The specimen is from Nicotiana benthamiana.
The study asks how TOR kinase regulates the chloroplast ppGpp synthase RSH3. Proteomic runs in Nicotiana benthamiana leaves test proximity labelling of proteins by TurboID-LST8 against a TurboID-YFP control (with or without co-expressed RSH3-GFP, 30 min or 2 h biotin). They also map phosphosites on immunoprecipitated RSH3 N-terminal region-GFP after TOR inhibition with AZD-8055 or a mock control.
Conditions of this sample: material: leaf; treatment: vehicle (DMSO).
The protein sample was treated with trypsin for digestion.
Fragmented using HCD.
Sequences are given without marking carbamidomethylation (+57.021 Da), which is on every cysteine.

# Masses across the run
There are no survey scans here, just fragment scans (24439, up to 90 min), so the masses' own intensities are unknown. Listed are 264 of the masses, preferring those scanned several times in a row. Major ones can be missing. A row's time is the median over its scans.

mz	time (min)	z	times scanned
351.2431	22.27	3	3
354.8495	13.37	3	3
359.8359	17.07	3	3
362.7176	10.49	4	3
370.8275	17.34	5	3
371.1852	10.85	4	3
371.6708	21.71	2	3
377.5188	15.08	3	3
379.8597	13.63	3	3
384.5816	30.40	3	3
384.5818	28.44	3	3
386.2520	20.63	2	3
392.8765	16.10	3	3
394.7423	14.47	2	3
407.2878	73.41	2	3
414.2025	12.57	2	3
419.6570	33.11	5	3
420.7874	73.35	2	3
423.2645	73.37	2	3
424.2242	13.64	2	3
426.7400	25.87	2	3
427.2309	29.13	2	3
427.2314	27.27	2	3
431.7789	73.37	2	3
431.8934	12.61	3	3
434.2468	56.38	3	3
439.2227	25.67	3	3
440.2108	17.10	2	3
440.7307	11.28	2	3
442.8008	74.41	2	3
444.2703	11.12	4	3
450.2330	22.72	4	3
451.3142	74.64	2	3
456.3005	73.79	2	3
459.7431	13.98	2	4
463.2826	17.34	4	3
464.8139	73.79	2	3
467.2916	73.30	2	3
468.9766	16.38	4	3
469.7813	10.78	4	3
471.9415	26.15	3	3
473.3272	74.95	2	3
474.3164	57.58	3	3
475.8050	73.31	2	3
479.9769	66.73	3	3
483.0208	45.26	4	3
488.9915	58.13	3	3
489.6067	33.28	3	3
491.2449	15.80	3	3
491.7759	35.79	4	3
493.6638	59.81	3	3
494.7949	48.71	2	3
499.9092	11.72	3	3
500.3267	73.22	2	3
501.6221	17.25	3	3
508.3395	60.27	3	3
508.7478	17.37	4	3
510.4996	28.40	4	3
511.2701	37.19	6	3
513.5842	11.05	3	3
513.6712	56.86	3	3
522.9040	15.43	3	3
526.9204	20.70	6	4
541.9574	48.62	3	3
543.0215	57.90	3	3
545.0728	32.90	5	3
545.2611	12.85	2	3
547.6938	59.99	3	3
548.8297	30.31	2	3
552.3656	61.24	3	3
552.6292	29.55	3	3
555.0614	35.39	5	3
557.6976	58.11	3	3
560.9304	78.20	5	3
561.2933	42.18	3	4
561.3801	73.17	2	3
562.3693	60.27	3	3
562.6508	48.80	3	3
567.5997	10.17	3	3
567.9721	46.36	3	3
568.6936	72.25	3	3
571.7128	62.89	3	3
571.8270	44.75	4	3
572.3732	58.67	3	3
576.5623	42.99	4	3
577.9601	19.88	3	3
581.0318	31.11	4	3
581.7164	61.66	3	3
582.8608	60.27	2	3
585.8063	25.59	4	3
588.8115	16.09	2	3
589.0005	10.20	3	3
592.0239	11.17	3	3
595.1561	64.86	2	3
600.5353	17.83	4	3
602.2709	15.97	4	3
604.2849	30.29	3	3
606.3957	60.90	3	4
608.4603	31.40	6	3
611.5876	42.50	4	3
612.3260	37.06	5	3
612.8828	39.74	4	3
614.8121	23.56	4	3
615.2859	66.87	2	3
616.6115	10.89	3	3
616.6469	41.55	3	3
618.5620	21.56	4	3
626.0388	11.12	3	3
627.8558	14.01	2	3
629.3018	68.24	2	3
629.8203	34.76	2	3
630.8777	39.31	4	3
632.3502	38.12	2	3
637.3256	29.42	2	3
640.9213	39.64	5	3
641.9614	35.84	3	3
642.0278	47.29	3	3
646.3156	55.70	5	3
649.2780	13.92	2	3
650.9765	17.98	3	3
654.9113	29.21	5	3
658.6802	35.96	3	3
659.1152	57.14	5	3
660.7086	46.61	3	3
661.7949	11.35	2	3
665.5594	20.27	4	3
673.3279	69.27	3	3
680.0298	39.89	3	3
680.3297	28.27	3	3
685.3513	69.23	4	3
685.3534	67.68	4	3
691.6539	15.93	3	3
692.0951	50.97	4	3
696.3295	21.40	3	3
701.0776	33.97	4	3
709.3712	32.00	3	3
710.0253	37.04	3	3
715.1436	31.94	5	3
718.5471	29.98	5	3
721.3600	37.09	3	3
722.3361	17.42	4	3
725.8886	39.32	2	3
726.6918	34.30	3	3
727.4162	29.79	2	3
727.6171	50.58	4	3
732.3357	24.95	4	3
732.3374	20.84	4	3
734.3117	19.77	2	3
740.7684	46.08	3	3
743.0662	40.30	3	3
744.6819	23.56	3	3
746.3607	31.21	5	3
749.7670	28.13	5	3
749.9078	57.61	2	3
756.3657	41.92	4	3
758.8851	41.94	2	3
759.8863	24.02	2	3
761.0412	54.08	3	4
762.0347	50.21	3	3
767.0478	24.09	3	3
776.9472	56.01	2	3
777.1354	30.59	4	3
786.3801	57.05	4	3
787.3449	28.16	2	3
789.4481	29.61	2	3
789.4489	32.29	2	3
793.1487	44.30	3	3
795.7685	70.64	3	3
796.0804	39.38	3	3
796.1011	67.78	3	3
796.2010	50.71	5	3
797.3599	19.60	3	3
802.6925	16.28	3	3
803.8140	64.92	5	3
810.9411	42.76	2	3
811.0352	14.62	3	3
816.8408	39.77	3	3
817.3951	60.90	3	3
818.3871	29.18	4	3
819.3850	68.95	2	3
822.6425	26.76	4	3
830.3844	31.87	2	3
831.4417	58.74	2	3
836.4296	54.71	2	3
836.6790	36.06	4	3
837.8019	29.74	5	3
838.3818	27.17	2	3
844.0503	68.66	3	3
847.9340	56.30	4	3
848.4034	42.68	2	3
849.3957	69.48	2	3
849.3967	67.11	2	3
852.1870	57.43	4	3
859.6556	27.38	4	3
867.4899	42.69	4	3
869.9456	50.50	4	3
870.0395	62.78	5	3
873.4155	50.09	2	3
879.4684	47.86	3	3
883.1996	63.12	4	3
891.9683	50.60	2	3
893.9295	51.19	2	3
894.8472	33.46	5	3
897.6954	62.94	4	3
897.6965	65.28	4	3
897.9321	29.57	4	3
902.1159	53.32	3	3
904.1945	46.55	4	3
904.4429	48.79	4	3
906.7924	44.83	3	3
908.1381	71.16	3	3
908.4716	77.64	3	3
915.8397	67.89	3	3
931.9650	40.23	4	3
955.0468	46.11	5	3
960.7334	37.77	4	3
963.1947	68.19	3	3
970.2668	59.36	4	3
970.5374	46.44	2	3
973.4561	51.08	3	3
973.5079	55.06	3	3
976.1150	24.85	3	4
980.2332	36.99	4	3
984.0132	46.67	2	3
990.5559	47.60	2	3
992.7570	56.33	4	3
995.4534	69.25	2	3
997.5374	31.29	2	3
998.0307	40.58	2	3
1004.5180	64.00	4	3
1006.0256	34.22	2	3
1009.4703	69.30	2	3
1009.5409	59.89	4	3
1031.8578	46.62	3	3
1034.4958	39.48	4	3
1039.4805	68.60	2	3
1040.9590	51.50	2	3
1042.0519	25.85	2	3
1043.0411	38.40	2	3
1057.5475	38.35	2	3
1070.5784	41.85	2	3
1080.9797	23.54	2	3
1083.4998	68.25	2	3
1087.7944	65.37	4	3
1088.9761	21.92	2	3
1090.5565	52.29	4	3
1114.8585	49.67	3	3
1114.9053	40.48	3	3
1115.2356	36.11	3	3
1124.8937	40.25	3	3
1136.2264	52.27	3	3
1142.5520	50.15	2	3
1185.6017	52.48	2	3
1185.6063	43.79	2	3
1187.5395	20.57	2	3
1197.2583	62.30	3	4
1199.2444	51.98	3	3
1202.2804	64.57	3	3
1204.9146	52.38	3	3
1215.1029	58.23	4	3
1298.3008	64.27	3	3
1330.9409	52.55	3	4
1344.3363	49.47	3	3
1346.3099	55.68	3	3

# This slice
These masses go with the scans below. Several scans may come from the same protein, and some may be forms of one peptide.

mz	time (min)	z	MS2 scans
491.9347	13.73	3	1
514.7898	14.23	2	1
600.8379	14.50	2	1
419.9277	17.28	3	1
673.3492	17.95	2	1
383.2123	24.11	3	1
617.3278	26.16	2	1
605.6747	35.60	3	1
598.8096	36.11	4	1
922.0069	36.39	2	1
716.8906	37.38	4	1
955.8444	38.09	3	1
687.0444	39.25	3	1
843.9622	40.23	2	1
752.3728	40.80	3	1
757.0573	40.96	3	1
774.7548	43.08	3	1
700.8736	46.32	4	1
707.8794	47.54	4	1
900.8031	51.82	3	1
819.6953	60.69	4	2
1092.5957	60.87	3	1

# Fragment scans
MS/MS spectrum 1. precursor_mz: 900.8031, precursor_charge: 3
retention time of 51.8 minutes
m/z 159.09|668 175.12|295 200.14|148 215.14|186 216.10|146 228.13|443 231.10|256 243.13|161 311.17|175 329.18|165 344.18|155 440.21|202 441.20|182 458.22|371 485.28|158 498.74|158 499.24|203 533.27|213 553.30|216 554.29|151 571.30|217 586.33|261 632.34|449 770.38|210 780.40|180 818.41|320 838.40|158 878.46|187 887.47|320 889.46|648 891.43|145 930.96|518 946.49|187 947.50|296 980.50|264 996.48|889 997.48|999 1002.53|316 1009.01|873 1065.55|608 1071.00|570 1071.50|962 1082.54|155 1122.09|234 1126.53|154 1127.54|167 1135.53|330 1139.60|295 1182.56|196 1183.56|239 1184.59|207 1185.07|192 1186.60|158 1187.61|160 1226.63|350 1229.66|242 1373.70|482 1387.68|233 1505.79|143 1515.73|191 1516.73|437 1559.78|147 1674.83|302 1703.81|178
Fragment ions:
| m/z | ion |
|---|---|
| 175.12 | y1 +R |
| 533.27 | y4 +QTE |
| 632.34 | y5 +V |
| 818.41 | y6 +W |
| 889.46 | y7 +A |
| 1002.53 | y8 +L |
| 1139.60 | y9 +H |
| 1226.63 | y10 +S |
| 1373.70 | y11 +F |
| 1559.78 | y13 +SV |
| 780.40 | y13^2 |
| 1674.83 | y14 +D |
| 930.96 | y16^2 +SV |
| 980.50 | y17^2 +V |
| 1009.01 | y18^2 +G |
| 1065.55 | y19^2 +L |
| 1122.09 | y20^2 +I |
| 1186.60 | y21^2 +E |
| 228.13 | b2 +LN |
| 329.18 | b3 +T |
| 458.22 | b4 +E |
| 571.30 | b5 +I |
| 311.17 | b3-H2O |
| 440.21 | b4-H2O |
| 441.20 | b4-NH3 |
| 553.30 | b5-H2O |
| 554.29 | b5-NH3 |
| 200.14 | a2 |
| 215.14 | int(EI-CO) |
| 216.10 | int(NT) |
| 231.10 | int(TE) |
| 243.13 | int(EI) |
| 344.18 | int(TEI) |
| 159.09 | immonium W |
Call: LNTEILGVSVDSVFSHLAWVQTER - 99%
Source protein: thioredoxin-dependent peroxiredoxin (LOC104217636, A0A1U7VIR8, Nicotiana sylvestris)

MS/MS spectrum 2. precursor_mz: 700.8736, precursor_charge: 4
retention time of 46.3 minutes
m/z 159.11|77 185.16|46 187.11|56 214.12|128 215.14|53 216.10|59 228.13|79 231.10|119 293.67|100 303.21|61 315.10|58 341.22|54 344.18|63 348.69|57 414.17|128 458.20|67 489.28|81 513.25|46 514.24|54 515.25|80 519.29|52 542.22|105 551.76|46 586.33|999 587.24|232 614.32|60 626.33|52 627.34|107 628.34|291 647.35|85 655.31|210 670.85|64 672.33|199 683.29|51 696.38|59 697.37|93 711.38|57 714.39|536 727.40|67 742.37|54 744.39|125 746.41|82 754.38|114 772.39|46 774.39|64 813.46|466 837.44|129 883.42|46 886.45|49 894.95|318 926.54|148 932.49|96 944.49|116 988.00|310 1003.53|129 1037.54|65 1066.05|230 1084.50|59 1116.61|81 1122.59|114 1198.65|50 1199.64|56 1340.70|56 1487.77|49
Fragment ions:
| m/z | ion |
|---|---|
| 303.21 | y2 +RK |
| 519.29 | y4 +TD |
| 647.35 | y5 +Q |
| 746.41 | y6 +V |
| 932.49 | y7 +W |
| 1003.53 | y8 +A |
| 1116.61 | y9 +L |
| 627.34 | y10^2 +H |
| 1340.70 | y11 +S |
| 670.85 | y11^2 |
| 1487.77 | y12 +F |
| 744.39 | y12^2 |
| 837.44 | y14^2 +SV |
| 894.95 | y15^2 +D |
| 944.49 | y16^2 +V |
| 988.00 | y17^2 +S |
| 1037.54 | y18^2 +V |
| 1066.05 | y19^2 +G |
| 1122.59 | y20^2 +L |
| 214.12 | b2 +VN |
| 727.40 | b7 |
| 344.18 | int(TEI) |
Call: VNTEILGVSVDSVFSHLAWVQTDRK - 99%
Source protein: a variant or close relative of thioredoxin-dependent peroxiredoxin (LOC104217636, A0A1U7VIR8, Nicotiana sylvestris)

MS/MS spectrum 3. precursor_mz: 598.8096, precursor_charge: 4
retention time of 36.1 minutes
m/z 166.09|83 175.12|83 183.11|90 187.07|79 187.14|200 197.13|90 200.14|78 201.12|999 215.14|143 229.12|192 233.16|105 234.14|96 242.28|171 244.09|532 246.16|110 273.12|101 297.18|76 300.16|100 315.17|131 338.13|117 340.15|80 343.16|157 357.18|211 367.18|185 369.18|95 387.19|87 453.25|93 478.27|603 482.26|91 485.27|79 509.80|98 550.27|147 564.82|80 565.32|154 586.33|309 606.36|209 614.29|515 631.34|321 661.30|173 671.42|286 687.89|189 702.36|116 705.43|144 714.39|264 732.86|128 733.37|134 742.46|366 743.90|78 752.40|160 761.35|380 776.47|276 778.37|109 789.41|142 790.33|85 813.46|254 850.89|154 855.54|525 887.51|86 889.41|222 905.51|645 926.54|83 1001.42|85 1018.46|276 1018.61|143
Fragment ions:
| m/z | ion |
|---|---|
| 234.14 | y2 +SK |
| 478.27 | y4 +PF |
| 606.36 | y5 +K |
| 705.43 | y6 +V |
| 776.47 | y7 +A |
| 905.51 | y8 +E |
| 453.25 | y8^2 |
| 509.80 | y9^2 +I |
| 631.34 | y11^2 +DQ |
| 687.89 | y12^2 +L |
| 752.40 | y13^2 +E |
| 229.12 | b2 +DL |
| 614.29 | b6 |
| 761.35 | b7 +F |
| 889.41 | b8 +Q |
| 1018.46 | b9 +E |
| 564.82 | y10-H2O^2 |
| 565.32 | y10-NH3^2 |
| 743.90 | y13-NH3^2 |
| 1001.42 | b9-NH3 |
| 201.12 | a2 |
| 244.09 | int(DQ) |
| 300.16 | int(EAV) |
| 357.18 | int(LDQ) |
Call: DLGRGDFQELDQIEAVKPFSK - 99%
Source protein: 2-hydroxyacyl-CoA lyase (LOC104211662, A0A1U7V9V6, Nicotiana sylvestris)

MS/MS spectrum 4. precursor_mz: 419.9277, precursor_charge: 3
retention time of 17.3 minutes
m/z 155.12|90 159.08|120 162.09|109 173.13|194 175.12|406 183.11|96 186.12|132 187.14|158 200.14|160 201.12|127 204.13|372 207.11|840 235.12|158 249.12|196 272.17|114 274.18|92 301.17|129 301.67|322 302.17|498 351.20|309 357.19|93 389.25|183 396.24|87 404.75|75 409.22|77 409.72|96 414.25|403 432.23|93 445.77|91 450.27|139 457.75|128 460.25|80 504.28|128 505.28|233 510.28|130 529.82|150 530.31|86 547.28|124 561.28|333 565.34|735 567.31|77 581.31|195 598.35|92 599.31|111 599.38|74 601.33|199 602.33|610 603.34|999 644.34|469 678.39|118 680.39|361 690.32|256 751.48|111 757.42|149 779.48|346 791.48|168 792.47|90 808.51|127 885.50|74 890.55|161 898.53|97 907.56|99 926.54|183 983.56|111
Fragment ions:
| m/z | ion |
|---|---|
| 204.13 | y2 +GK |
| 351.20 | y3 +F |
| 450.27 | y4 +V |
| 529.82 | y9^2 |
| 565.34 | y10^2 +A |
| 200.14 | b2 +KA |
| 808.51 | b7 |
| 404.75 | b7^2 |
| 186.12 | y2-H2O |
| 183.11 | b2-NH3 |
| 678.39 | b6-NH3 |
| 791.48 | b7-NH3 |
| 396.24 | b7-NH3^2 |
| 890.55 | b8-NH3 |
| 445.77 | b8-NH3^2 |
| 414.25 | precursor-NH3^3 |
| 357.19 | int(AER) |
Call: KAERPLIVFGK - 99%
Source protein: a variant or close relative of 2-hydroxyacyl-CoA lyase (LOC104211662, A0A1U7V9V6, Nicotiana sylvestris)

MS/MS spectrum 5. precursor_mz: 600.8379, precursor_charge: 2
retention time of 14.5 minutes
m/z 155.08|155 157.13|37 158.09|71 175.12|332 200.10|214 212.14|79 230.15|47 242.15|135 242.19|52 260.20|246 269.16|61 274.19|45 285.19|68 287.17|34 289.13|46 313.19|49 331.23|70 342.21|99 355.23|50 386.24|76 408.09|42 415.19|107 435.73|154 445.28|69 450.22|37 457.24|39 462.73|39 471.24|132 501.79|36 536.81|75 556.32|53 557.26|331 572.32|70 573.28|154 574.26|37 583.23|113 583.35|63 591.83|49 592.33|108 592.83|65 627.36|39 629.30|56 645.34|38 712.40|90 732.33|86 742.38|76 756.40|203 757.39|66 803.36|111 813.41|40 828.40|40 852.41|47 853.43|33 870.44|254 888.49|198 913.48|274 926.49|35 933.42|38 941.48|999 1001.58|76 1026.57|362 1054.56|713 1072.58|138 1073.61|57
Fragment ions:
| m/z | ion |
|---|---|
| 260.20 | y2 +LK |
| 331.23 | y3 +A |
| 445.28 | y4 +N |
| 888.49 | y8 |
| 1001.58 | y9 +I |
| 536.81 | y10^2 +A |
| 572.32 | y11^2 +A |
| 200.10 | b3 +GAA |
| 313.19 | b4 +I |
| 556.32 | b6 +SR |
| 627.36 | b7 +A |
| 756.40 | b8 +E |
| 870.44 | b9 +N |
| 435.73 | b9^2 |
| 941.48 | b10 +A |
| 471.24 | b10^2 |
| 1054.56 | b11 +L |
| 242.19 | y2-H2O |
| 462.73 | b10-NH3^2 |
| 285.19 | a4 |
| 913.48 | a10 |
| 1026.57 | a11 |
| 591.83 | precursor-H2O^2 |
Call: GAAISRAENALK - 99%
Source protein: 2-hydroxyacyl-CoA lyase (LOC104211662, A0A1U7V9V6, Nicotiana sylvestris)

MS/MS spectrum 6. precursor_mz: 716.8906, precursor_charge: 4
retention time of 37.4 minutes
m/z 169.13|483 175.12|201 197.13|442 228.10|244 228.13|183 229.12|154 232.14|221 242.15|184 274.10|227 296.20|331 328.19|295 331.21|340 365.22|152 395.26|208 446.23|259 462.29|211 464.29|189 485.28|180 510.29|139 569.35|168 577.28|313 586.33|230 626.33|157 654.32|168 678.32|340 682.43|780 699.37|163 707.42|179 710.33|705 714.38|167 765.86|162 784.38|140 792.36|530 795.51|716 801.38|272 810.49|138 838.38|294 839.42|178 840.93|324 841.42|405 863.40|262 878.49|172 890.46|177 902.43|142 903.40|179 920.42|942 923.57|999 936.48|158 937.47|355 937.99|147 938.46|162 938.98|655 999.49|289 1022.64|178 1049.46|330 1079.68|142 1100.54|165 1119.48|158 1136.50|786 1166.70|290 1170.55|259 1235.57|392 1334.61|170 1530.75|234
Fragment ions:
| m/z | ion |
|---|---|
| 175.12 | y1 +R |
| 232.14 | y2 +G |
| 331.21 | y3 +V |
| 446.23 | y4 +D |
| 577.28 | y5 +M |
| 678.32 | y6 +T |
| 792.36 | y7 +N |
| 863.40 | y8 +A |
| 920.42 | y9 +G |
| 1049.46 | y10 +E |
| 1136.50 | y11 +S |
| 1235.57 | y12 +V |
| 1530.75 | y15 +PVV |
| 682.43 | b6 |
| 795.51 | b7 +L |
| 923.57 | b8 +Q |
| 462.29 | b8^2 |
| 1022.64 | b9 +V |
| 1166.70 | b11 +GS |
| 903.40 | y9-NH3 |
| 1119.48 | y11-NH3 |
| 840.93 | y17-H2O^2 |
| 707.42 | b14-H2O^2 |
| 169.13 | int(PV-CO) |
| 197.13 | int(PV) |
| 228.13 | int(QV) |
| 242.15 | int(LQ) |
| 274.10 | int(SEG) |
| 296.20 | int(PVV) |
| 365.22 | int(PAPV) |
| 395.26 | int(PVVV) |
| 464.29 | int(PAPVV) |
| 841.42 | y17-H2O^2+i |
Call: IIRDAILQVGSPAPVVVSEGANTMDVGR - 99%
Source protein: 2-hydroxyacyl-CoA lyase (LOC104211662, A0A1U7V9V6, Nicotiana sylvestris)

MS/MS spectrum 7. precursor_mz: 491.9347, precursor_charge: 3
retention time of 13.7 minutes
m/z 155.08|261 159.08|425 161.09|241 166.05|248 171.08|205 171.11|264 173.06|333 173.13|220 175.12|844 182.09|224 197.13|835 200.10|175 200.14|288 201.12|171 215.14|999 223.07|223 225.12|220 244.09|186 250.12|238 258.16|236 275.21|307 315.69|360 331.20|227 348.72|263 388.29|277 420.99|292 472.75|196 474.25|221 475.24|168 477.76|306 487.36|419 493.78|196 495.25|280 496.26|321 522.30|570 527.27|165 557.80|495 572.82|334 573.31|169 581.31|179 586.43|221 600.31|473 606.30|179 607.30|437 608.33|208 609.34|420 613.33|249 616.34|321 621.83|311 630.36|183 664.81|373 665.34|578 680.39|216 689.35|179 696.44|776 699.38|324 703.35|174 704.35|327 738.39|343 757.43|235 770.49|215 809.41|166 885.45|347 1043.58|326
Fragment ions:
| m/z | ion |
|---|---|
| 275.21 | y2 +KK |
| 388.29 | y3 +L |
| 487.36 | y4 +V |
| 586.43 | y5 +V |
| 493.78 | y9^2 |
| 1043.58 | y10 +G |
| 522.30 | y10^2 |
| 572.82 | y11^2 +T |
| 616.34 | y12^2 +S |
| 225.12 | b2-H2O |
| 215.14 | a2 |
Call: ELSTGGNNDVVLKK - 99%
Source protein: Glucose-6-phosphate isomerase (LOC104220853, A0A1U7W784, Nicotiana sylvestris)

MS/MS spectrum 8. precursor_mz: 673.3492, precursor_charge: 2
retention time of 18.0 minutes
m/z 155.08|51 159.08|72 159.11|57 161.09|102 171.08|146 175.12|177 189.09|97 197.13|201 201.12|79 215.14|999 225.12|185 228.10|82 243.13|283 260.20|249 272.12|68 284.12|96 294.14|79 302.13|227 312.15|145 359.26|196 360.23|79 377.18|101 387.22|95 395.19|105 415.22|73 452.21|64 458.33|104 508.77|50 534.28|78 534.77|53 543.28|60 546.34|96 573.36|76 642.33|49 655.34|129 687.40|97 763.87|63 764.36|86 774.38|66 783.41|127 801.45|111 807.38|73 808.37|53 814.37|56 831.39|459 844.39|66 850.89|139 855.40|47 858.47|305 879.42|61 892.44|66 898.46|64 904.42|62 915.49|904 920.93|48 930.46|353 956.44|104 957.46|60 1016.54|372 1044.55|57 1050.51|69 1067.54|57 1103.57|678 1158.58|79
Against scan 7, this peptide measures about 128.10 Da lighter. Shifted by that mass, divided by the ion's charge: that scan's y3 to 260.20 (y2 here), y4 to 359.26 (y3 here), y5 to 458.33 (y4 here), y10 to 915.49 (y9 here), y11^2 to 508.77 (y10^2 here).
Fragment ions:
| m/z | ion |
|---|---|
| 260.20 | y2 +LK |
| 359.26 | y3 +V |
| 458.33 | y4 +V |
| 573.36 | y5 +D |
| 687.40 | y6 +N |
| 801.45 | y7 +N |
| 858.47 | y8 +G |
| 915.49 | y9 +G |
| 1016.54 | y10 +T |
| 508.77 | y10^2 |
| 1103.57 | y11 +S |
| 243.13 | b2 +EL |
| 898.46 | y9-NH3 |
| 543.28 | y11-H2O^2 |
| 225.12 | b2-H2O |
| 312.15 | b3-H2O |
| 215.14 | a2 |
| 159.08 | int(TG) |
| 161.09 | int(ST-CO) |
| 171.08 | int(ST-H2O) |
| 189.09 | int(ST) |
| 201.12 | int(LS) |
Call: ELSTGGNNDVVLK - 99%
Source protein: Glucose-6-phosphate isomerase (LOC104220853, A0A1U7W784, Nicotiana sylvestris)

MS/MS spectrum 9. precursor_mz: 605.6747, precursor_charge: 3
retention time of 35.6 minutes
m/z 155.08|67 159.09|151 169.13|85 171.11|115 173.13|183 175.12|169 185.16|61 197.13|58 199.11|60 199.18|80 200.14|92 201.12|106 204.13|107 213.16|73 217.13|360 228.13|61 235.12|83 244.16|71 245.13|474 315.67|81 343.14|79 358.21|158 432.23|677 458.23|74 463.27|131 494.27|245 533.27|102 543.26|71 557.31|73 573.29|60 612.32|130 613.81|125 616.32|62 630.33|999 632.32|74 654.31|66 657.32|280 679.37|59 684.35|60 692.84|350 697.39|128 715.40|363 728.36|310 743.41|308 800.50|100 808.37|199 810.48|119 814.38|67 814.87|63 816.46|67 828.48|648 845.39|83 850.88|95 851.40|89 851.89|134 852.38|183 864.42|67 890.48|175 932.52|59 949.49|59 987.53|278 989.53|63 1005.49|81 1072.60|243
Fragment ions:
| m/z | ion |
|---|---|
| 204.13 | y2 +GK |
| 432.23 | y4 +PM |
| 533.27 | y5 +T |
| 630.33 | y6 +P |
| 315.67 | y6^2 |
| 743.41 | y7 +L |
| 890.48 | y8 +F |
| 987.53 | y9 +P |
| 494.27 | y9^2 |
| 715.40 | b7 |
| 828.48 | b8 +I |
| 463.27 | b9^2 +P |
| 1072.60 | b10 +F |
| 612.32 | y6-H2O |
| 697.39 | b7-H2O |
| 810.48 | b8-H2O |
| 171.11 | int(GI) |
| 185.16 | int(LV-CO) |
| 199.11 | int(PT) |
| 213.16 | int(LV) |
| 217.13 | int(PF-CO) |
| 245.13 | int(PF) |
| 358.21 | int(IPF) |
Call: KLVESTGIPFLPTPMGK - 99%
Source protein: 2-hydroxyacyl-CoA lyase (LOC104211662, A0A1U7V9V6, Nicotiana sylvestris)

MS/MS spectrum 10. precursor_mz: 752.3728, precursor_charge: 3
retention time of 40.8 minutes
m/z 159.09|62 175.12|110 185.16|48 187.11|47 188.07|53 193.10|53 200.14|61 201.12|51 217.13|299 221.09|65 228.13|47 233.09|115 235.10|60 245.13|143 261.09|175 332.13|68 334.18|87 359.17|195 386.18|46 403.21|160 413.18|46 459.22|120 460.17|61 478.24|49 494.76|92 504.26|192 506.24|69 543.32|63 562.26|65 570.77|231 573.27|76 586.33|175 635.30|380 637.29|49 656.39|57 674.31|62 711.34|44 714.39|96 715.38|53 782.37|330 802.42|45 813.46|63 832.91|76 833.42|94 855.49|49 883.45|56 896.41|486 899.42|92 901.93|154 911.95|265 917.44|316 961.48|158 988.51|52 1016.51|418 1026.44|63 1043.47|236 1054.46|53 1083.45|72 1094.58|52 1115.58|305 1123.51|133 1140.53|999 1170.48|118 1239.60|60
Fragment ions:
| m/z | ion |
|---|---|
| 175.12 | y1 +R |
| 403.21 | y3 +PM |
| 504.26 | y4 +T |
| 635.30 | y5 +M |
| 782.37 | y6 +F |
| 896.41 | y7 +N |
| 1043.47 | y8 +F |
| 1140.53 | y9 +P |
| 570.77 | y9^2 |
| 1239.60 | y10 +V |
| 674.31 | b6 |
| 917.44 | b8 +KD |
| 459.22 | b8^2 |
| 1016.51 | b9 +V |
| 1115.58 | b10 +V |
| 386.18 | y3-NH3 |
| 1123.51 | y9-NH3 |
| 562.26 | y9-NH3^2 |
| 899.42 | b8-H2O |
| 988.51 | a9 |
| 200.14 | int(AK) |
| 217.13 | int(PF-CO) |
| 233.09 | int(MT) |
| 245.13 | int(PF) |
| 359.17 | int(PFN) |
| 506.24 | int(PFNF) |
Call: M[Oxidation]E[Methyl]AQLAKDVVPFNFMTPMR - 80%; M[Oxidation]EAQLAKD[Methyl]VVPFNFMTPMR - 5%
Source protein: 2-hydroxyacyl-CoA lyase (LOC104211662, A0A1U7V9V6, Nicotiana sylvestris)

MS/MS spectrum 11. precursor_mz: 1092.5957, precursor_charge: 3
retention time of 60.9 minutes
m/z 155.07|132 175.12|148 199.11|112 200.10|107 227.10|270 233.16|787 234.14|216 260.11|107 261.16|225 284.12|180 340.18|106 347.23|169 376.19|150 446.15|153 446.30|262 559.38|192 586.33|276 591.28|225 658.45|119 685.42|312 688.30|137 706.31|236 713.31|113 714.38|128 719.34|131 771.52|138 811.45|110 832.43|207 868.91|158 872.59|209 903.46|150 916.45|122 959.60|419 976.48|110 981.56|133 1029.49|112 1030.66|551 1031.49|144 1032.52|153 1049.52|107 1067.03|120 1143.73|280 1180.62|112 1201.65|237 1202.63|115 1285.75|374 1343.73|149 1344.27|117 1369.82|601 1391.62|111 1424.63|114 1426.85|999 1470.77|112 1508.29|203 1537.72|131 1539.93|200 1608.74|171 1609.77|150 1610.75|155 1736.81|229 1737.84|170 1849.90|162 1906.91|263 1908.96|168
Fragment ions:
| m/z | ion |
|---|---|
| 234.14 | y2 +SK |
| 347.23 | y3 +I |
| 446.30 | y4 +V |
| 559.38 | y5 +I |
| 658.45 | y6 +V |
| 771.52 | y7 +L |
| 872.59 | y8 +T |
| 959.60 | y9 +S |
| 1030.66 | y10 +A |
| 1143.73 | y11 +L |
| 1369.82 | y13 +PE |
| 685.42 | y13^2 |
| 1426.85 | y14 +G |
| 1539.93 | y15 +L |
| 1285.75 | y25^2 |
| 1508.29 | y29^2 |
| 261.16 | b2 +FI |
| 376.19 | b3 +D |
| 591.28 | b5 +NT |
| 706.31 | b6 +D |
| 1424.63 | b13 |
| 1537.72 | b14 +I |
| 1608.74 | b15 +A |
| 1736.81 | b16 +Q |
| 868.91 | b16^2 |
| 1849.90 | b17 +L |
| 1906.91 | b18 +G |
| 688.30 | b6-H2O |
| 916.45 | b17-H2O^2 |
| 233.16 | a2 |
| 199.11 | int(PE-CO) |
| 200.10 | int(AQ) |
| 227.10 | int(PE) |
| 284.12 | int(DPA) |
| 340.18 | int(PEL) |
| 446.15 | int(DNTD) |
Call: FIDNTDPAGIDHQIAQLGPELASTLVIVISK - 90%
Source protein: Glucose-6-phosphate isomerase (LOC104220853, A0A1U7W784, Nicotiana sylvestris)

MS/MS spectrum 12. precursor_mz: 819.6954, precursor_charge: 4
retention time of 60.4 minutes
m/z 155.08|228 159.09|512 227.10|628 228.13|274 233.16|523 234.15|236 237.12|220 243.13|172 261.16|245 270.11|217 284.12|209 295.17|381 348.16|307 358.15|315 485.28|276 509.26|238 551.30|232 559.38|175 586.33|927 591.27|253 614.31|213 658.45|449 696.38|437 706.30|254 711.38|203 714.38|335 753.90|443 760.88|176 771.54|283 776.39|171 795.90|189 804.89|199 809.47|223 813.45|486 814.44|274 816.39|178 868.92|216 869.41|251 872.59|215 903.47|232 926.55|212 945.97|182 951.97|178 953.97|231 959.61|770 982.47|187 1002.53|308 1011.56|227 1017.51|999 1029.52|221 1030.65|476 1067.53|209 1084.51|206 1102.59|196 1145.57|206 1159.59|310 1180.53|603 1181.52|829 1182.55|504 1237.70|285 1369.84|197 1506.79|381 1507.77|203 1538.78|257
Same neutral mass as scan 11, at another charge and at about the same time. Recurring here: that scan's y2, y5, y6, y7, y8, y9, y10 and y13.
Fragment ions:
| m/z | ion |
|---|---|
| 234.15 | y2 +SK |
| 559.38 | y5 +IVI |
| 658.45 | y6 +V |
| 771.54 | y7 +L |
| 872.59 | y8 +T |
| 959.61 | y9 +S |
| 1030.65 | y10 +A |
| 1369.84 | y13 +PEL |
| 926.55 | y18^2 |
| 261.16 | b2 +FI |
| 706.30 | b6 |
| 804.89 | b15^2 |
| 868.92 | b16^2 +Q |
| 953.97 | b18^2 +LG |
| 233.16 | a2 |
| 284.12 | int(DPA) |
Call: FIDNTDPAGIDHQIAQLGPELASTLVIVISK - 90%
Source protein: Glucose-6-phosphate isomerase (LOC104220853, A0A1U7W784, Nicotiana sylvestris)

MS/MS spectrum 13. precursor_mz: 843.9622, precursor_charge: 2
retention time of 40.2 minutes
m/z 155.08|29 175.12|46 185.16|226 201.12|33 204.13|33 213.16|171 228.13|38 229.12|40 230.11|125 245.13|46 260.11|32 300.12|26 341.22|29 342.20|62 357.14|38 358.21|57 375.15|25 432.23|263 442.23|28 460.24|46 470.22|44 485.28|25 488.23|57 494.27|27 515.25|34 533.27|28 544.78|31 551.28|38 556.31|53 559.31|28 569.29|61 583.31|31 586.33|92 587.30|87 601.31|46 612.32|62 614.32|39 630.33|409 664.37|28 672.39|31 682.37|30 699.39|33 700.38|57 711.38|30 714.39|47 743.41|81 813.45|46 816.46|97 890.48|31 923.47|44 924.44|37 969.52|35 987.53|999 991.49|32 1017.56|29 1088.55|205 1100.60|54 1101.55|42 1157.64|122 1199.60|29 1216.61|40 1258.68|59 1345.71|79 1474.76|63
Against scan 9, the neutral mass is about 128.09 Da lighter. Shared peaks include scan 9's y2, y4, y5, y6, y7, y8, y9 and y9^2. Shifted by that mass: scan 9's b7 to 587.30 (b6 here), b8 to 700.38 (b7 here).
Fragment ions:
| m/z | ion |
|---|---|
| 204.13 | y2 +GK |
| 432.23 | y4 +PM |
| 533.27 | y5 +T |
| 630.33 | y6 +P |
| 743.41 | y7 +L |
| 890.48 | y8 +F |
| 987.53 | y9 +P |
| 494.27 | y9^2 |
| 1157.64 | y11 +GI |
| 1258.68 | y12 +T |
| 1345.71 | y13 +S |
| 1474.76 | y14 +E |
| 213.16 | b2 +LV |
| 342.20 | b3 +E |
| 587.30 | b6 +STG |
| 700.38 | b7 +I |
| 612.32 | y6-H2O |
| 969.52 | y9-H2O |
| 569.29 | b6-H2O |
| 682.37 | b7-H2O |
| 185.16 | a2 |
| 672.39 | a7 |
| 201.12 | int(VE-CO) |
| 229.12 | int(VE) |
| 245.13 | int(PF) |
| 358.21 | int(IPF) |
| 375.15 | int(ESTG) |
| 556.31 | int(PFLPT) |
Call: LVESTGIPFLPTPMGK - 99%
Source protein: 2-hydroxyacyl-CoA lyase (LOC104211662, A0A1U7V9V6, Nicotiana sylvestris)

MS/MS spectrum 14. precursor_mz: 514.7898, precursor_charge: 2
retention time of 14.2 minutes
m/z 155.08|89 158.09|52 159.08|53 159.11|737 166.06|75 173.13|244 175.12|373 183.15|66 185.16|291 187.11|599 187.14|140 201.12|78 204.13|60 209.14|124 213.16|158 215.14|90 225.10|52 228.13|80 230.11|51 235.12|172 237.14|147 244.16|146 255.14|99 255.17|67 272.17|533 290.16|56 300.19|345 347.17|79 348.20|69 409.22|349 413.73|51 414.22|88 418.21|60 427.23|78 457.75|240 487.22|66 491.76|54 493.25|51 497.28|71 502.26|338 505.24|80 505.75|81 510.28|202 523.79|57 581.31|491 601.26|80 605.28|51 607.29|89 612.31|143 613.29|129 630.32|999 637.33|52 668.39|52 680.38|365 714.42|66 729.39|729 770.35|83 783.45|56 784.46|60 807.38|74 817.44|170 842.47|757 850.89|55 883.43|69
Fragment ions:
| m/z | ion |
|---|---|
| 175.12 | y1 +R |
| 272.17 | y2 +P |
| 502.26 | y4 +TE |
| 630.32 | y5 +Q |
| 729.39 | y6 +V |
| 842.47 | y7 +L |
| 187.11 | b2 +SV |
| 300.19 | b3 +L |
| 158.09 | y1-NH3 |
| 255.14 | y2-NH3 |
| 612.31 | y5-H2O |
| 613.29 | y5-NH3 |
| 159.11 | a2 |
| 185.16 | int(VL-CO) |
| 213.16 | int(VL) |
| 228.13 | int(VQ) |
| 230.11 | int(QT) |
Call: SVLVQTEPR - 99%
Source protein: a variant or close relative of 2-hydroxyacyl-CoA lyase (LOC104211662, A0A1U7V9V6, Nicotiana sylvestris)

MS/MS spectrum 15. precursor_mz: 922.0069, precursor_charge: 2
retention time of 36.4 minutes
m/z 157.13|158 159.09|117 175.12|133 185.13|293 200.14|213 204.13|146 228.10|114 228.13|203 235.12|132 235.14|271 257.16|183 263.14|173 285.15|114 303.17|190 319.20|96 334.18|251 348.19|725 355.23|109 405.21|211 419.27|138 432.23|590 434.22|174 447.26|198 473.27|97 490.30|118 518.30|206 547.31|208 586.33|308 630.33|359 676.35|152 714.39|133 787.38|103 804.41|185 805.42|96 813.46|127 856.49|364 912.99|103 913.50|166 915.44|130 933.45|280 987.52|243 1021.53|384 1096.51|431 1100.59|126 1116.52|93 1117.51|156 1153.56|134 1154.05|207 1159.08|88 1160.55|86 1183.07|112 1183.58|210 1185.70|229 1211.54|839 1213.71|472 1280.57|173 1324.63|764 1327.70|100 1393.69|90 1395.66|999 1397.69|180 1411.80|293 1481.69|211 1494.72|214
Fragment ions: none
Call: unknown

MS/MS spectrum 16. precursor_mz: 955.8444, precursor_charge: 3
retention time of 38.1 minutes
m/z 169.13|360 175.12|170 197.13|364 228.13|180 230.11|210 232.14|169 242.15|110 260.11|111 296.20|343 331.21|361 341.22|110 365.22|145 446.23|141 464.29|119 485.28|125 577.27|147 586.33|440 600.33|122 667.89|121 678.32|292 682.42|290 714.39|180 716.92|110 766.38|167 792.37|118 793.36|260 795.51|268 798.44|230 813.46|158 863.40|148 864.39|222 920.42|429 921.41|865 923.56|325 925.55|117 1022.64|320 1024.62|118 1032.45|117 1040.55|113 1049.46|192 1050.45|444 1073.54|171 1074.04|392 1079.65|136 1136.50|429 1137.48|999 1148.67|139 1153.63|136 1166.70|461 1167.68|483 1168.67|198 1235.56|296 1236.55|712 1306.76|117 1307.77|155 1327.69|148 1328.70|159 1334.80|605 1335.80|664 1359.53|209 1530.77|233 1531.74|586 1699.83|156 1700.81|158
Against scan 6, this peptide measures about 0.98 Da heavier. Shared peaks include that scan's b9, b11, y1, y2, y3, y4, y5 and y6. Moved by the same mass: that scan's y7 to 793.36, y8 to 864.39, y9 to 921.41, y10 to 1050.45, y11 to 1137.48.
Fragment ions:
| m/z | ion |
|---|---|
| 175.12 | y1 +R |
| 232.14 | y2 +G |
| 331.21 | y3 +V |
| 446.23 | y4 +D |
| 577.27 | y5 +M |
| 678.32 | y6 +T |
| 793.36 | y7 +N[Deamidated] |
| 864.39 | y8 +A |
| 921.41 | y9 +G |
| 1050.45 | y10 +E |
| 1137.48 | y11 +S |
| 1236.55 | y12 +V |
| 1531.74 | y15 +PVV |
| 766.38 | y15^2 |
| 1699.83 | y17 +PA |
| 682.42 | b6 |
| 795.51 | b7 +L |
| 923.56 | b8 +Q |
| 1022.64 | b9 +V |
| 1079.65 | b10 +G |
| 1166.70 | b11 +S |
| 1334.80 | b13 +PA |
| 667.89 | b13^2 |
| 1032.45 | y10-H2O |
| 1148.67 | b11-H2O |
| 169.13 | int(PV-CO) |
| 197.13 | int(PV) |
| 228.13 | int(QV) |
| 242.15 | int(LQ) |
| 296.20 | int(PVV) |
| 341.22 | int(LQV) |
| 365.22 | int(PAPV) |
| 464.29 | int(PAPVV) |
| 1335.80 | b13+i |
Call: IIRDAILQVGSPAPVVVSEGAN[Deamidated]TMDVGR - 90%
Source protein: 2-hydroxyacyl-CoA lyase (LOC104211662, A0A1U7V9V6, Nicotiana sylvestris)

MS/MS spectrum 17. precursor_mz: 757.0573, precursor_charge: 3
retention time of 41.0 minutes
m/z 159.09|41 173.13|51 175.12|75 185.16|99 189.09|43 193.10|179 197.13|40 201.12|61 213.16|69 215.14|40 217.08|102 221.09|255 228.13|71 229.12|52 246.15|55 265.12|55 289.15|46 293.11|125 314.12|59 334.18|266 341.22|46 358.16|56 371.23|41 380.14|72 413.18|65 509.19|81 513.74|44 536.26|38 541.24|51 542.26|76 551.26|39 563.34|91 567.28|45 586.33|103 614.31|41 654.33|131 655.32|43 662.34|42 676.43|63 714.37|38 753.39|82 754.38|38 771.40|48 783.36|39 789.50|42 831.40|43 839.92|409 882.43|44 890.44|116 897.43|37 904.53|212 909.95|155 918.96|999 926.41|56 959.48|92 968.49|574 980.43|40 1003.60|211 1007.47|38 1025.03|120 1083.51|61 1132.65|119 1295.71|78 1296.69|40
Fragment ions: none
Call: no reliable match

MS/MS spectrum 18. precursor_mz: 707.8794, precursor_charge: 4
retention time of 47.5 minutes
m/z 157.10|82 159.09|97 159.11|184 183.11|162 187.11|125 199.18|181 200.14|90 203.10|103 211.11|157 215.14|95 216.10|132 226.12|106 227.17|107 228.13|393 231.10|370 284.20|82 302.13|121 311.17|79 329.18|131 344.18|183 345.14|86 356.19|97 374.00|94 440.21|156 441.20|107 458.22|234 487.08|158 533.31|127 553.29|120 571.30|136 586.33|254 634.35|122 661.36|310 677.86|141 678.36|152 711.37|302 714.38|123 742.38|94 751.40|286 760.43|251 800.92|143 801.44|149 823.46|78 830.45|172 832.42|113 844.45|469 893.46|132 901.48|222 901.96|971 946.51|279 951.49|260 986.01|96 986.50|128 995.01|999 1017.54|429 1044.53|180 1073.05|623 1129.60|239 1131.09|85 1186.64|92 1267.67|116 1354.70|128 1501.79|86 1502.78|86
Against scan 1, the neutral mass is about 128.10 Da heavier. The peaks in common include scan 1's b2, b3, b4 and b5. Shifted by that mass: scan 1's y4 to 661.36 (y5 here), y5 to 760.43 (y6 here), y6 to 946.51 (y7 here), y7 to 1017.54 (y8 here), y9 to 1267.67 (y10 here).
Fragment ions:
| m/z | ion |
|---|---|
| 533.31 | y4 |
| 661.36 | y5 +Q |
| 760.43 | y6 +V |
| 946.51 | y7 +W |
| 1017.54 | y8 +A |
| 1267.67 | y10 +HL |
| 634.35 | y10^2 |
| 1354.70 | y11 +S |
| 677.86 | y11^2 |
| 1501.79 | y12 +F |
| 751.40 | y12^2 |
| 800.92 | y13^2 +V |
| 844.45 | y14^2 +S |
| 901.96 | y15^2 +D |
| 951.49 | y16^2 +V |
| 995.01 | y17^2 +S |
| 1073.05 | y19^2 +GV |
| 1129.60 | y20^2 +L |
| 228.13 | b2 +LN |
| 329.18 | b3 +T |
| 458.22 | b4 +E |
| 571.30 | b5 +I |
| 986.01 | y17-H2O^2 |
| 986.50 | y17-NH3^2 |
| 211.11 | b2-NH3 |
| 311.17 | b3-H2O |
| 440.21 | b4-H2O |
| 441.20 | b4-NH3 |
| 553.29 | b5-H2O |
| 823.46 | b8-NH3 |
| 200.14 | a2 |
| 157.10 | int(GV) |
| 159.11 | int(VS-CO) |
| 187.11 | int(VS) |
| 199.18 | int(IL-CO) |
| 203.10 | int(TE-CO) |
| 216.10 | int(NT) |
| 227.17 | int(IL) |
| 231.10 | int(TE) |
| 284.20 | int(ILG) |
| 302.13 | int(SVD) |
| 344.18 | int(TEI) |
| 345.14 | int(NTE) |
| 159.09 | immonium W |
| 678.36 | y11^2+i |
| 1502.78 | y12+i |
Call: LNTEILGVSVDSVFSHLAWVQTERK - 99%
Source protein: thioredoxin-dependent peroxiredoxin (LOC104217636, A0A1U7VIR8, Nicotiana sylvestris)

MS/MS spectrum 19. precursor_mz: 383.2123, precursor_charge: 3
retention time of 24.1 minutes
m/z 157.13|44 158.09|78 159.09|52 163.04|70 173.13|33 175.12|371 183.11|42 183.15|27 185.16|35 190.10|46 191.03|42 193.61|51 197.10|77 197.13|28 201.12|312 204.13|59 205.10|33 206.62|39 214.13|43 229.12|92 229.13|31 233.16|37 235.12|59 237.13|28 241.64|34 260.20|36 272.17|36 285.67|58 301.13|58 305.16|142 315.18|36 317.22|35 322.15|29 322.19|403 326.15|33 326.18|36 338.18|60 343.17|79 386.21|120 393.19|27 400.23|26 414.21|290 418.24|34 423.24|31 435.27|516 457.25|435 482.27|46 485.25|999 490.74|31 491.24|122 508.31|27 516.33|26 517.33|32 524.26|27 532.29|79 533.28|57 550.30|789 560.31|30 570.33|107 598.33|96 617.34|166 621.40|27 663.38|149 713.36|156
Fragment ions:
| m/z | ion |
|---|---|
| 175.12 | y1 +R |
| 322.19 | y2 +F |
| 435.27 | y3 +L |
| 550.30 | y4 +D |
| 663.38 | y5 +L |
| 214.13 | b2 +GR |
| 343.17 | b3 +E |
| 414.21 | b4 +A |
| 485.25 | b5 +A |
| 598.33 | b6 +L |
| 713.36 | b7 +D |
| 158.09 | y1-NH3 |
| 305.16 | y2-NH3 |
| 418.24 | y3-NH3 |
| 532.29 | y4-H2O |
| 197.10 | b2-NH3 |
| 326.15 | b3-NH3 |
| 315.18 | a3 |
| 386.21 | a4 |
| 457.25 | a5 |
| 570.33 | a6 |
| 201.12 | int(LD-CO) |
| 229.12 | int(LD) |
Call: GREAALDLFR - 50%; GREAALDIFR - 50%
Source protein: Uncharacterized protein LOC104224534 (LOC104224534, A0A1U7WIP0, Nicotiana sylvestris)

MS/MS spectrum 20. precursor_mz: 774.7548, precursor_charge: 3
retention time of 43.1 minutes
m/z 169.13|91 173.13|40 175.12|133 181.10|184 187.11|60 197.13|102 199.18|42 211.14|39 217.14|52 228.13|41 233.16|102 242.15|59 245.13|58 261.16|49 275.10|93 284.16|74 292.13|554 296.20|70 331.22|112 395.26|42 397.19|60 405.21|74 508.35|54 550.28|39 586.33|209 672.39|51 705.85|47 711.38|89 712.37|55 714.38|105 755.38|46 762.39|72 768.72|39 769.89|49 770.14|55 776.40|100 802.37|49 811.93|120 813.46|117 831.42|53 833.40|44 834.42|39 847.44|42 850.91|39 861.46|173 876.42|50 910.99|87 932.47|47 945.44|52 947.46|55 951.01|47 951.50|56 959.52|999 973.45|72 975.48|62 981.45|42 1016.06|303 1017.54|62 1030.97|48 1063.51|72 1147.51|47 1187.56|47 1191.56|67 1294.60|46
Fragment ions:
| m/z | ion |
|---|---|
| 175.12 | y1 +R |
| 331.22 | y2 +R |
| 705.85 | y13^2 |
| 762.39 | y14^2 +I |
| 811.93 | y15^2 +V |
| 861.46 | y16^2 +V |
| 910.99 | y17^2 +V |
| 959.52 | y18^2 +P |
| 1016.06 | y19^2 +L |
| 292.13 | b2 +YQ |
| 405.21 | b3 +L |
| 1147.51 | y11-NH3 |
| 951.01 | y18-NH3^2 |
| 275.10 | b2-NH3 |
| 169.13 | int(PV-CO) |
| 197.13 | int(PV) |
| 211.14 | int(LP) |
| 242.15 | int(QL) |
| 296.20 | int(PVV) |
| 395.26 | int(PVVV) |
| 508.35 | int(PVVVI) |
Call: YQLPVVVIVFNNGGVYGGDRR - 90%
Source protein: 2-hydroxyacyl-CoA lyase (LOC104211662, A0A1U7V9V6, Nicotiana sylvestris)

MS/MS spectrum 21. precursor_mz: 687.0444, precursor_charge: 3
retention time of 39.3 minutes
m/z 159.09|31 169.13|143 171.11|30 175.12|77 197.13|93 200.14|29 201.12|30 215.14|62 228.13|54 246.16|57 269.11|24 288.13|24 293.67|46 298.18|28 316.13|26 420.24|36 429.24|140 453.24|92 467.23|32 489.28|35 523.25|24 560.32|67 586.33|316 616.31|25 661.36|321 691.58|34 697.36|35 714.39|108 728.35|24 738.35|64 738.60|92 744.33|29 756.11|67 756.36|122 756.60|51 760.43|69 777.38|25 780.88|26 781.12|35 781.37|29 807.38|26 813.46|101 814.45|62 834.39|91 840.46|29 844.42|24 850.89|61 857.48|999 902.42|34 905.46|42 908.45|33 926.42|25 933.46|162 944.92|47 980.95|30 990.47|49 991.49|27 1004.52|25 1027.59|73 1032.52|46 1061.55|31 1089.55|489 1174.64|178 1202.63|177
Fragment ions:
| m/z | ion |
|---|---|
| 175.12 | y1 +R |
| 560.32 | y5 |
| 661.36 | y6 +T |
| 760.43 | y7 +V |
| 857.48 | y8 +P |
| 429.24 | y8^2 |
| 1027.59 | y10 +GI |
| 228.13 | b3 +AGV |
| 777.38 | b7 |
| 834.39 | b8 +G |
| 933.46 | b9 +V |
| 467.23 | b9^2 |
| 1032.52 | b10 +V |
| 1089.55 | b11 +G |
| 1202.63 | b12 +I |
| 840.46 | y8-NH3 |
| 420.24 | y8-H2O^2 |
| 200.14 | a3 |
| 905.46 | a9 |
| 1061.55 | a11 |
| 1174.64 | a12 |
| 169.13 | int(PV-CO) |
| 171.11 | int(GI) |
| 197.13 | int(PV) |
| 201.12 | int(VT) |
| 298.18 | int(PVT) |
Call: AGVDRMFGVVGIPVTSLANR - 99%
Source protein: 2-hydroxyacyl-CoA lyase (LOC104211662, A0A1U7V9V6, Nicotiana sylvestris)

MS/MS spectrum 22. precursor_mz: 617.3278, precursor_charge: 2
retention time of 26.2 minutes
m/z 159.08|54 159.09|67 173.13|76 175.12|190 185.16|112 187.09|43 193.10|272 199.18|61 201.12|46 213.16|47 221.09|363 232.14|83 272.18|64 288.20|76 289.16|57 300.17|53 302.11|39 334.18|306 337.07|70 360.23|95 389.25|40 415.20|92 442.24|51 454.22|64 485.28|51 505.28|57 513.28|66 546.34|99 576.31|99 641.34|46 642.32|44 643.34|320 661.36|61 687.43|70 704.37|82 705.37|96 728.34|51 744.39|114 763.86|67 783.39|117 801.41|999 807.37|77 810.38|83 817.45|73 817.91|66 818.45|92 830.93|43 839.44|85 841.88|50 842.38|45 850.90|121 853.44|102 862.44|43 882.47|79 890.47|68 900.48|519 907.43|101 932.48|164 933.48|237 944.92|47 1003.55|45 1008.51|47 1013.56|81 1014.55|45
Fragment ions: none
Call: unassigned

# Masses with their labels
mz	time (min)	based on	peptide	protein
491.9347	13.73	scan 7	ELSTGGNNDVVLKK	Glucose-6-phosphate isomerase (A0A1U7W784)
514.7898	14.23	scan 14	SVLVQTEPR	a variant or close relative of 2-hydroxyacyl-CoA lyase (A0A1U7V9V6)
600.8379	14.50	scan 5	GAAISRAENALK	2-hydroxyacyl-CoA lyase (A0A1U7V9V6)
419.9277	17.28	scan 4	KAERPLIVFGK	a variant or close relative of 2-hydroxyacyl-CoA lyase (A0A1U7V9V6)
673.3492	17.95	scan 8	ELSTGGNNDVVLK	Glucose-6-phosphate isomerase (A0A1U7W784)
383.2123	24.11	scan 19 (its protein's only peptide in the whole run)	GREAALDLFR (I or L uncertain)	Uncharacterized protein LOC104224534 (A0A1U7WIP0) (rests on one peptide)
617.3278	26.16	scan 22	not assigned	-
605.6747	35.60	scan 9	KLVESTGIPFLPTPMGK	2-hydroxyacyl-CoA lyase (A0A1U7V9V6)
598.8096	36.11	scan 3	DLGRGDFQELDQIEAVKPFSK	2-hydroxyacyl-CoA lyase (A0A1U7V9V6)
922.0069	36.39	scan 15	not assigned	-
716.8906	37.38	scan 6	IIRDAILQVGSPAPVVVSEGANTMDVGR	2-hydroxyacyl-CoA lyase (A0A1U7V9V6)
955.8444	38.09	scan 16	IIRDAILQVGSPAPVVVSEGAN[Deamidated]TMDVGR	2-hydroxyacyl-CoA lyase (A0A1U7V9V6)
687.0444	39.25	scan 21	AGVDRMFGVVGIPVTSLANR	2-hydroxyacyl-CoA lyase (A0A1U7V9V6)
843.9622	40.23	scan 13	LVESTGIPFLPTPMGK	2-hydroxyacyl-CoA lyase (A0A1U7V9V6)
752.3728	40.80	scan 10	M[Oxidation]E[Methyl]AQLAKDVVPFNFMTPMR (site uncertain)	2-hydroxyacyl-CoA lyase (A0A1U7V9V6)
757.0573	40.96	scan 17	not assigned	-
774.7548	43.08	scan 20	YQLPVVVIVFNNGGVYGGDRR	2-hydroxyacyl-CoA lyase (A0A1U7V9V6)
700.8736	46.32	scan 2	VNTEILGVSVDSVFSHLAWVQTDRK	a variant or close relative of thioredoxin-dependent peroxiredoxin (A0A1U7VIR8)
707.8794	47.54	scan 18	LNTEILGVSVDSVFSHLAWVQTERK	thioredoxin-dependent peroxiredoxin (A0A1U7VIR8)
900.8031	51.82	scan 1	LNTEILGVSVDSVFSHLAWVQTER	thioredoxin-dependent peroxiredoxin (A0A1U7VIR8)
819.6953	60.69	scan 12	FIDNTDPAGIDHQIAQLGPELASTLVIVISK	Glucose-6-phosphate isomerase (A0A1U7W784)
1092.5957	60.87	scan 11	FIDNTDPAGIDHQIAQLGPELASTLVIVISK	Glucose-6-phosphate isomerase (A0A1U7W784)

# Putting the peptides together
- Scans 1, 2 and 18: 3 peptides of thioredoxin-dependent peroxiredoxin (LOC104217636, A0A1U7VIR8, Nicotiana sylvestris) or of its close relatives.
- Scans 3, 4, 5, 6, 9, 10, 13, 14, 16, 20 and 21: 10 peptides of 2-hydroxyacyl-CoA lyase (LOC104211662, A0A1U7V9V6, Nicotiana sylvestris) or of its close relatives.
- Scans 7, 8, 11 and 12: 3 peptides of Glucose-6-phosphate isomerase (LOC104220853, A0A1U7W784, Nicotiana sylvestris). These scans cover residues 52-65 and 219-249 of its 615 residues.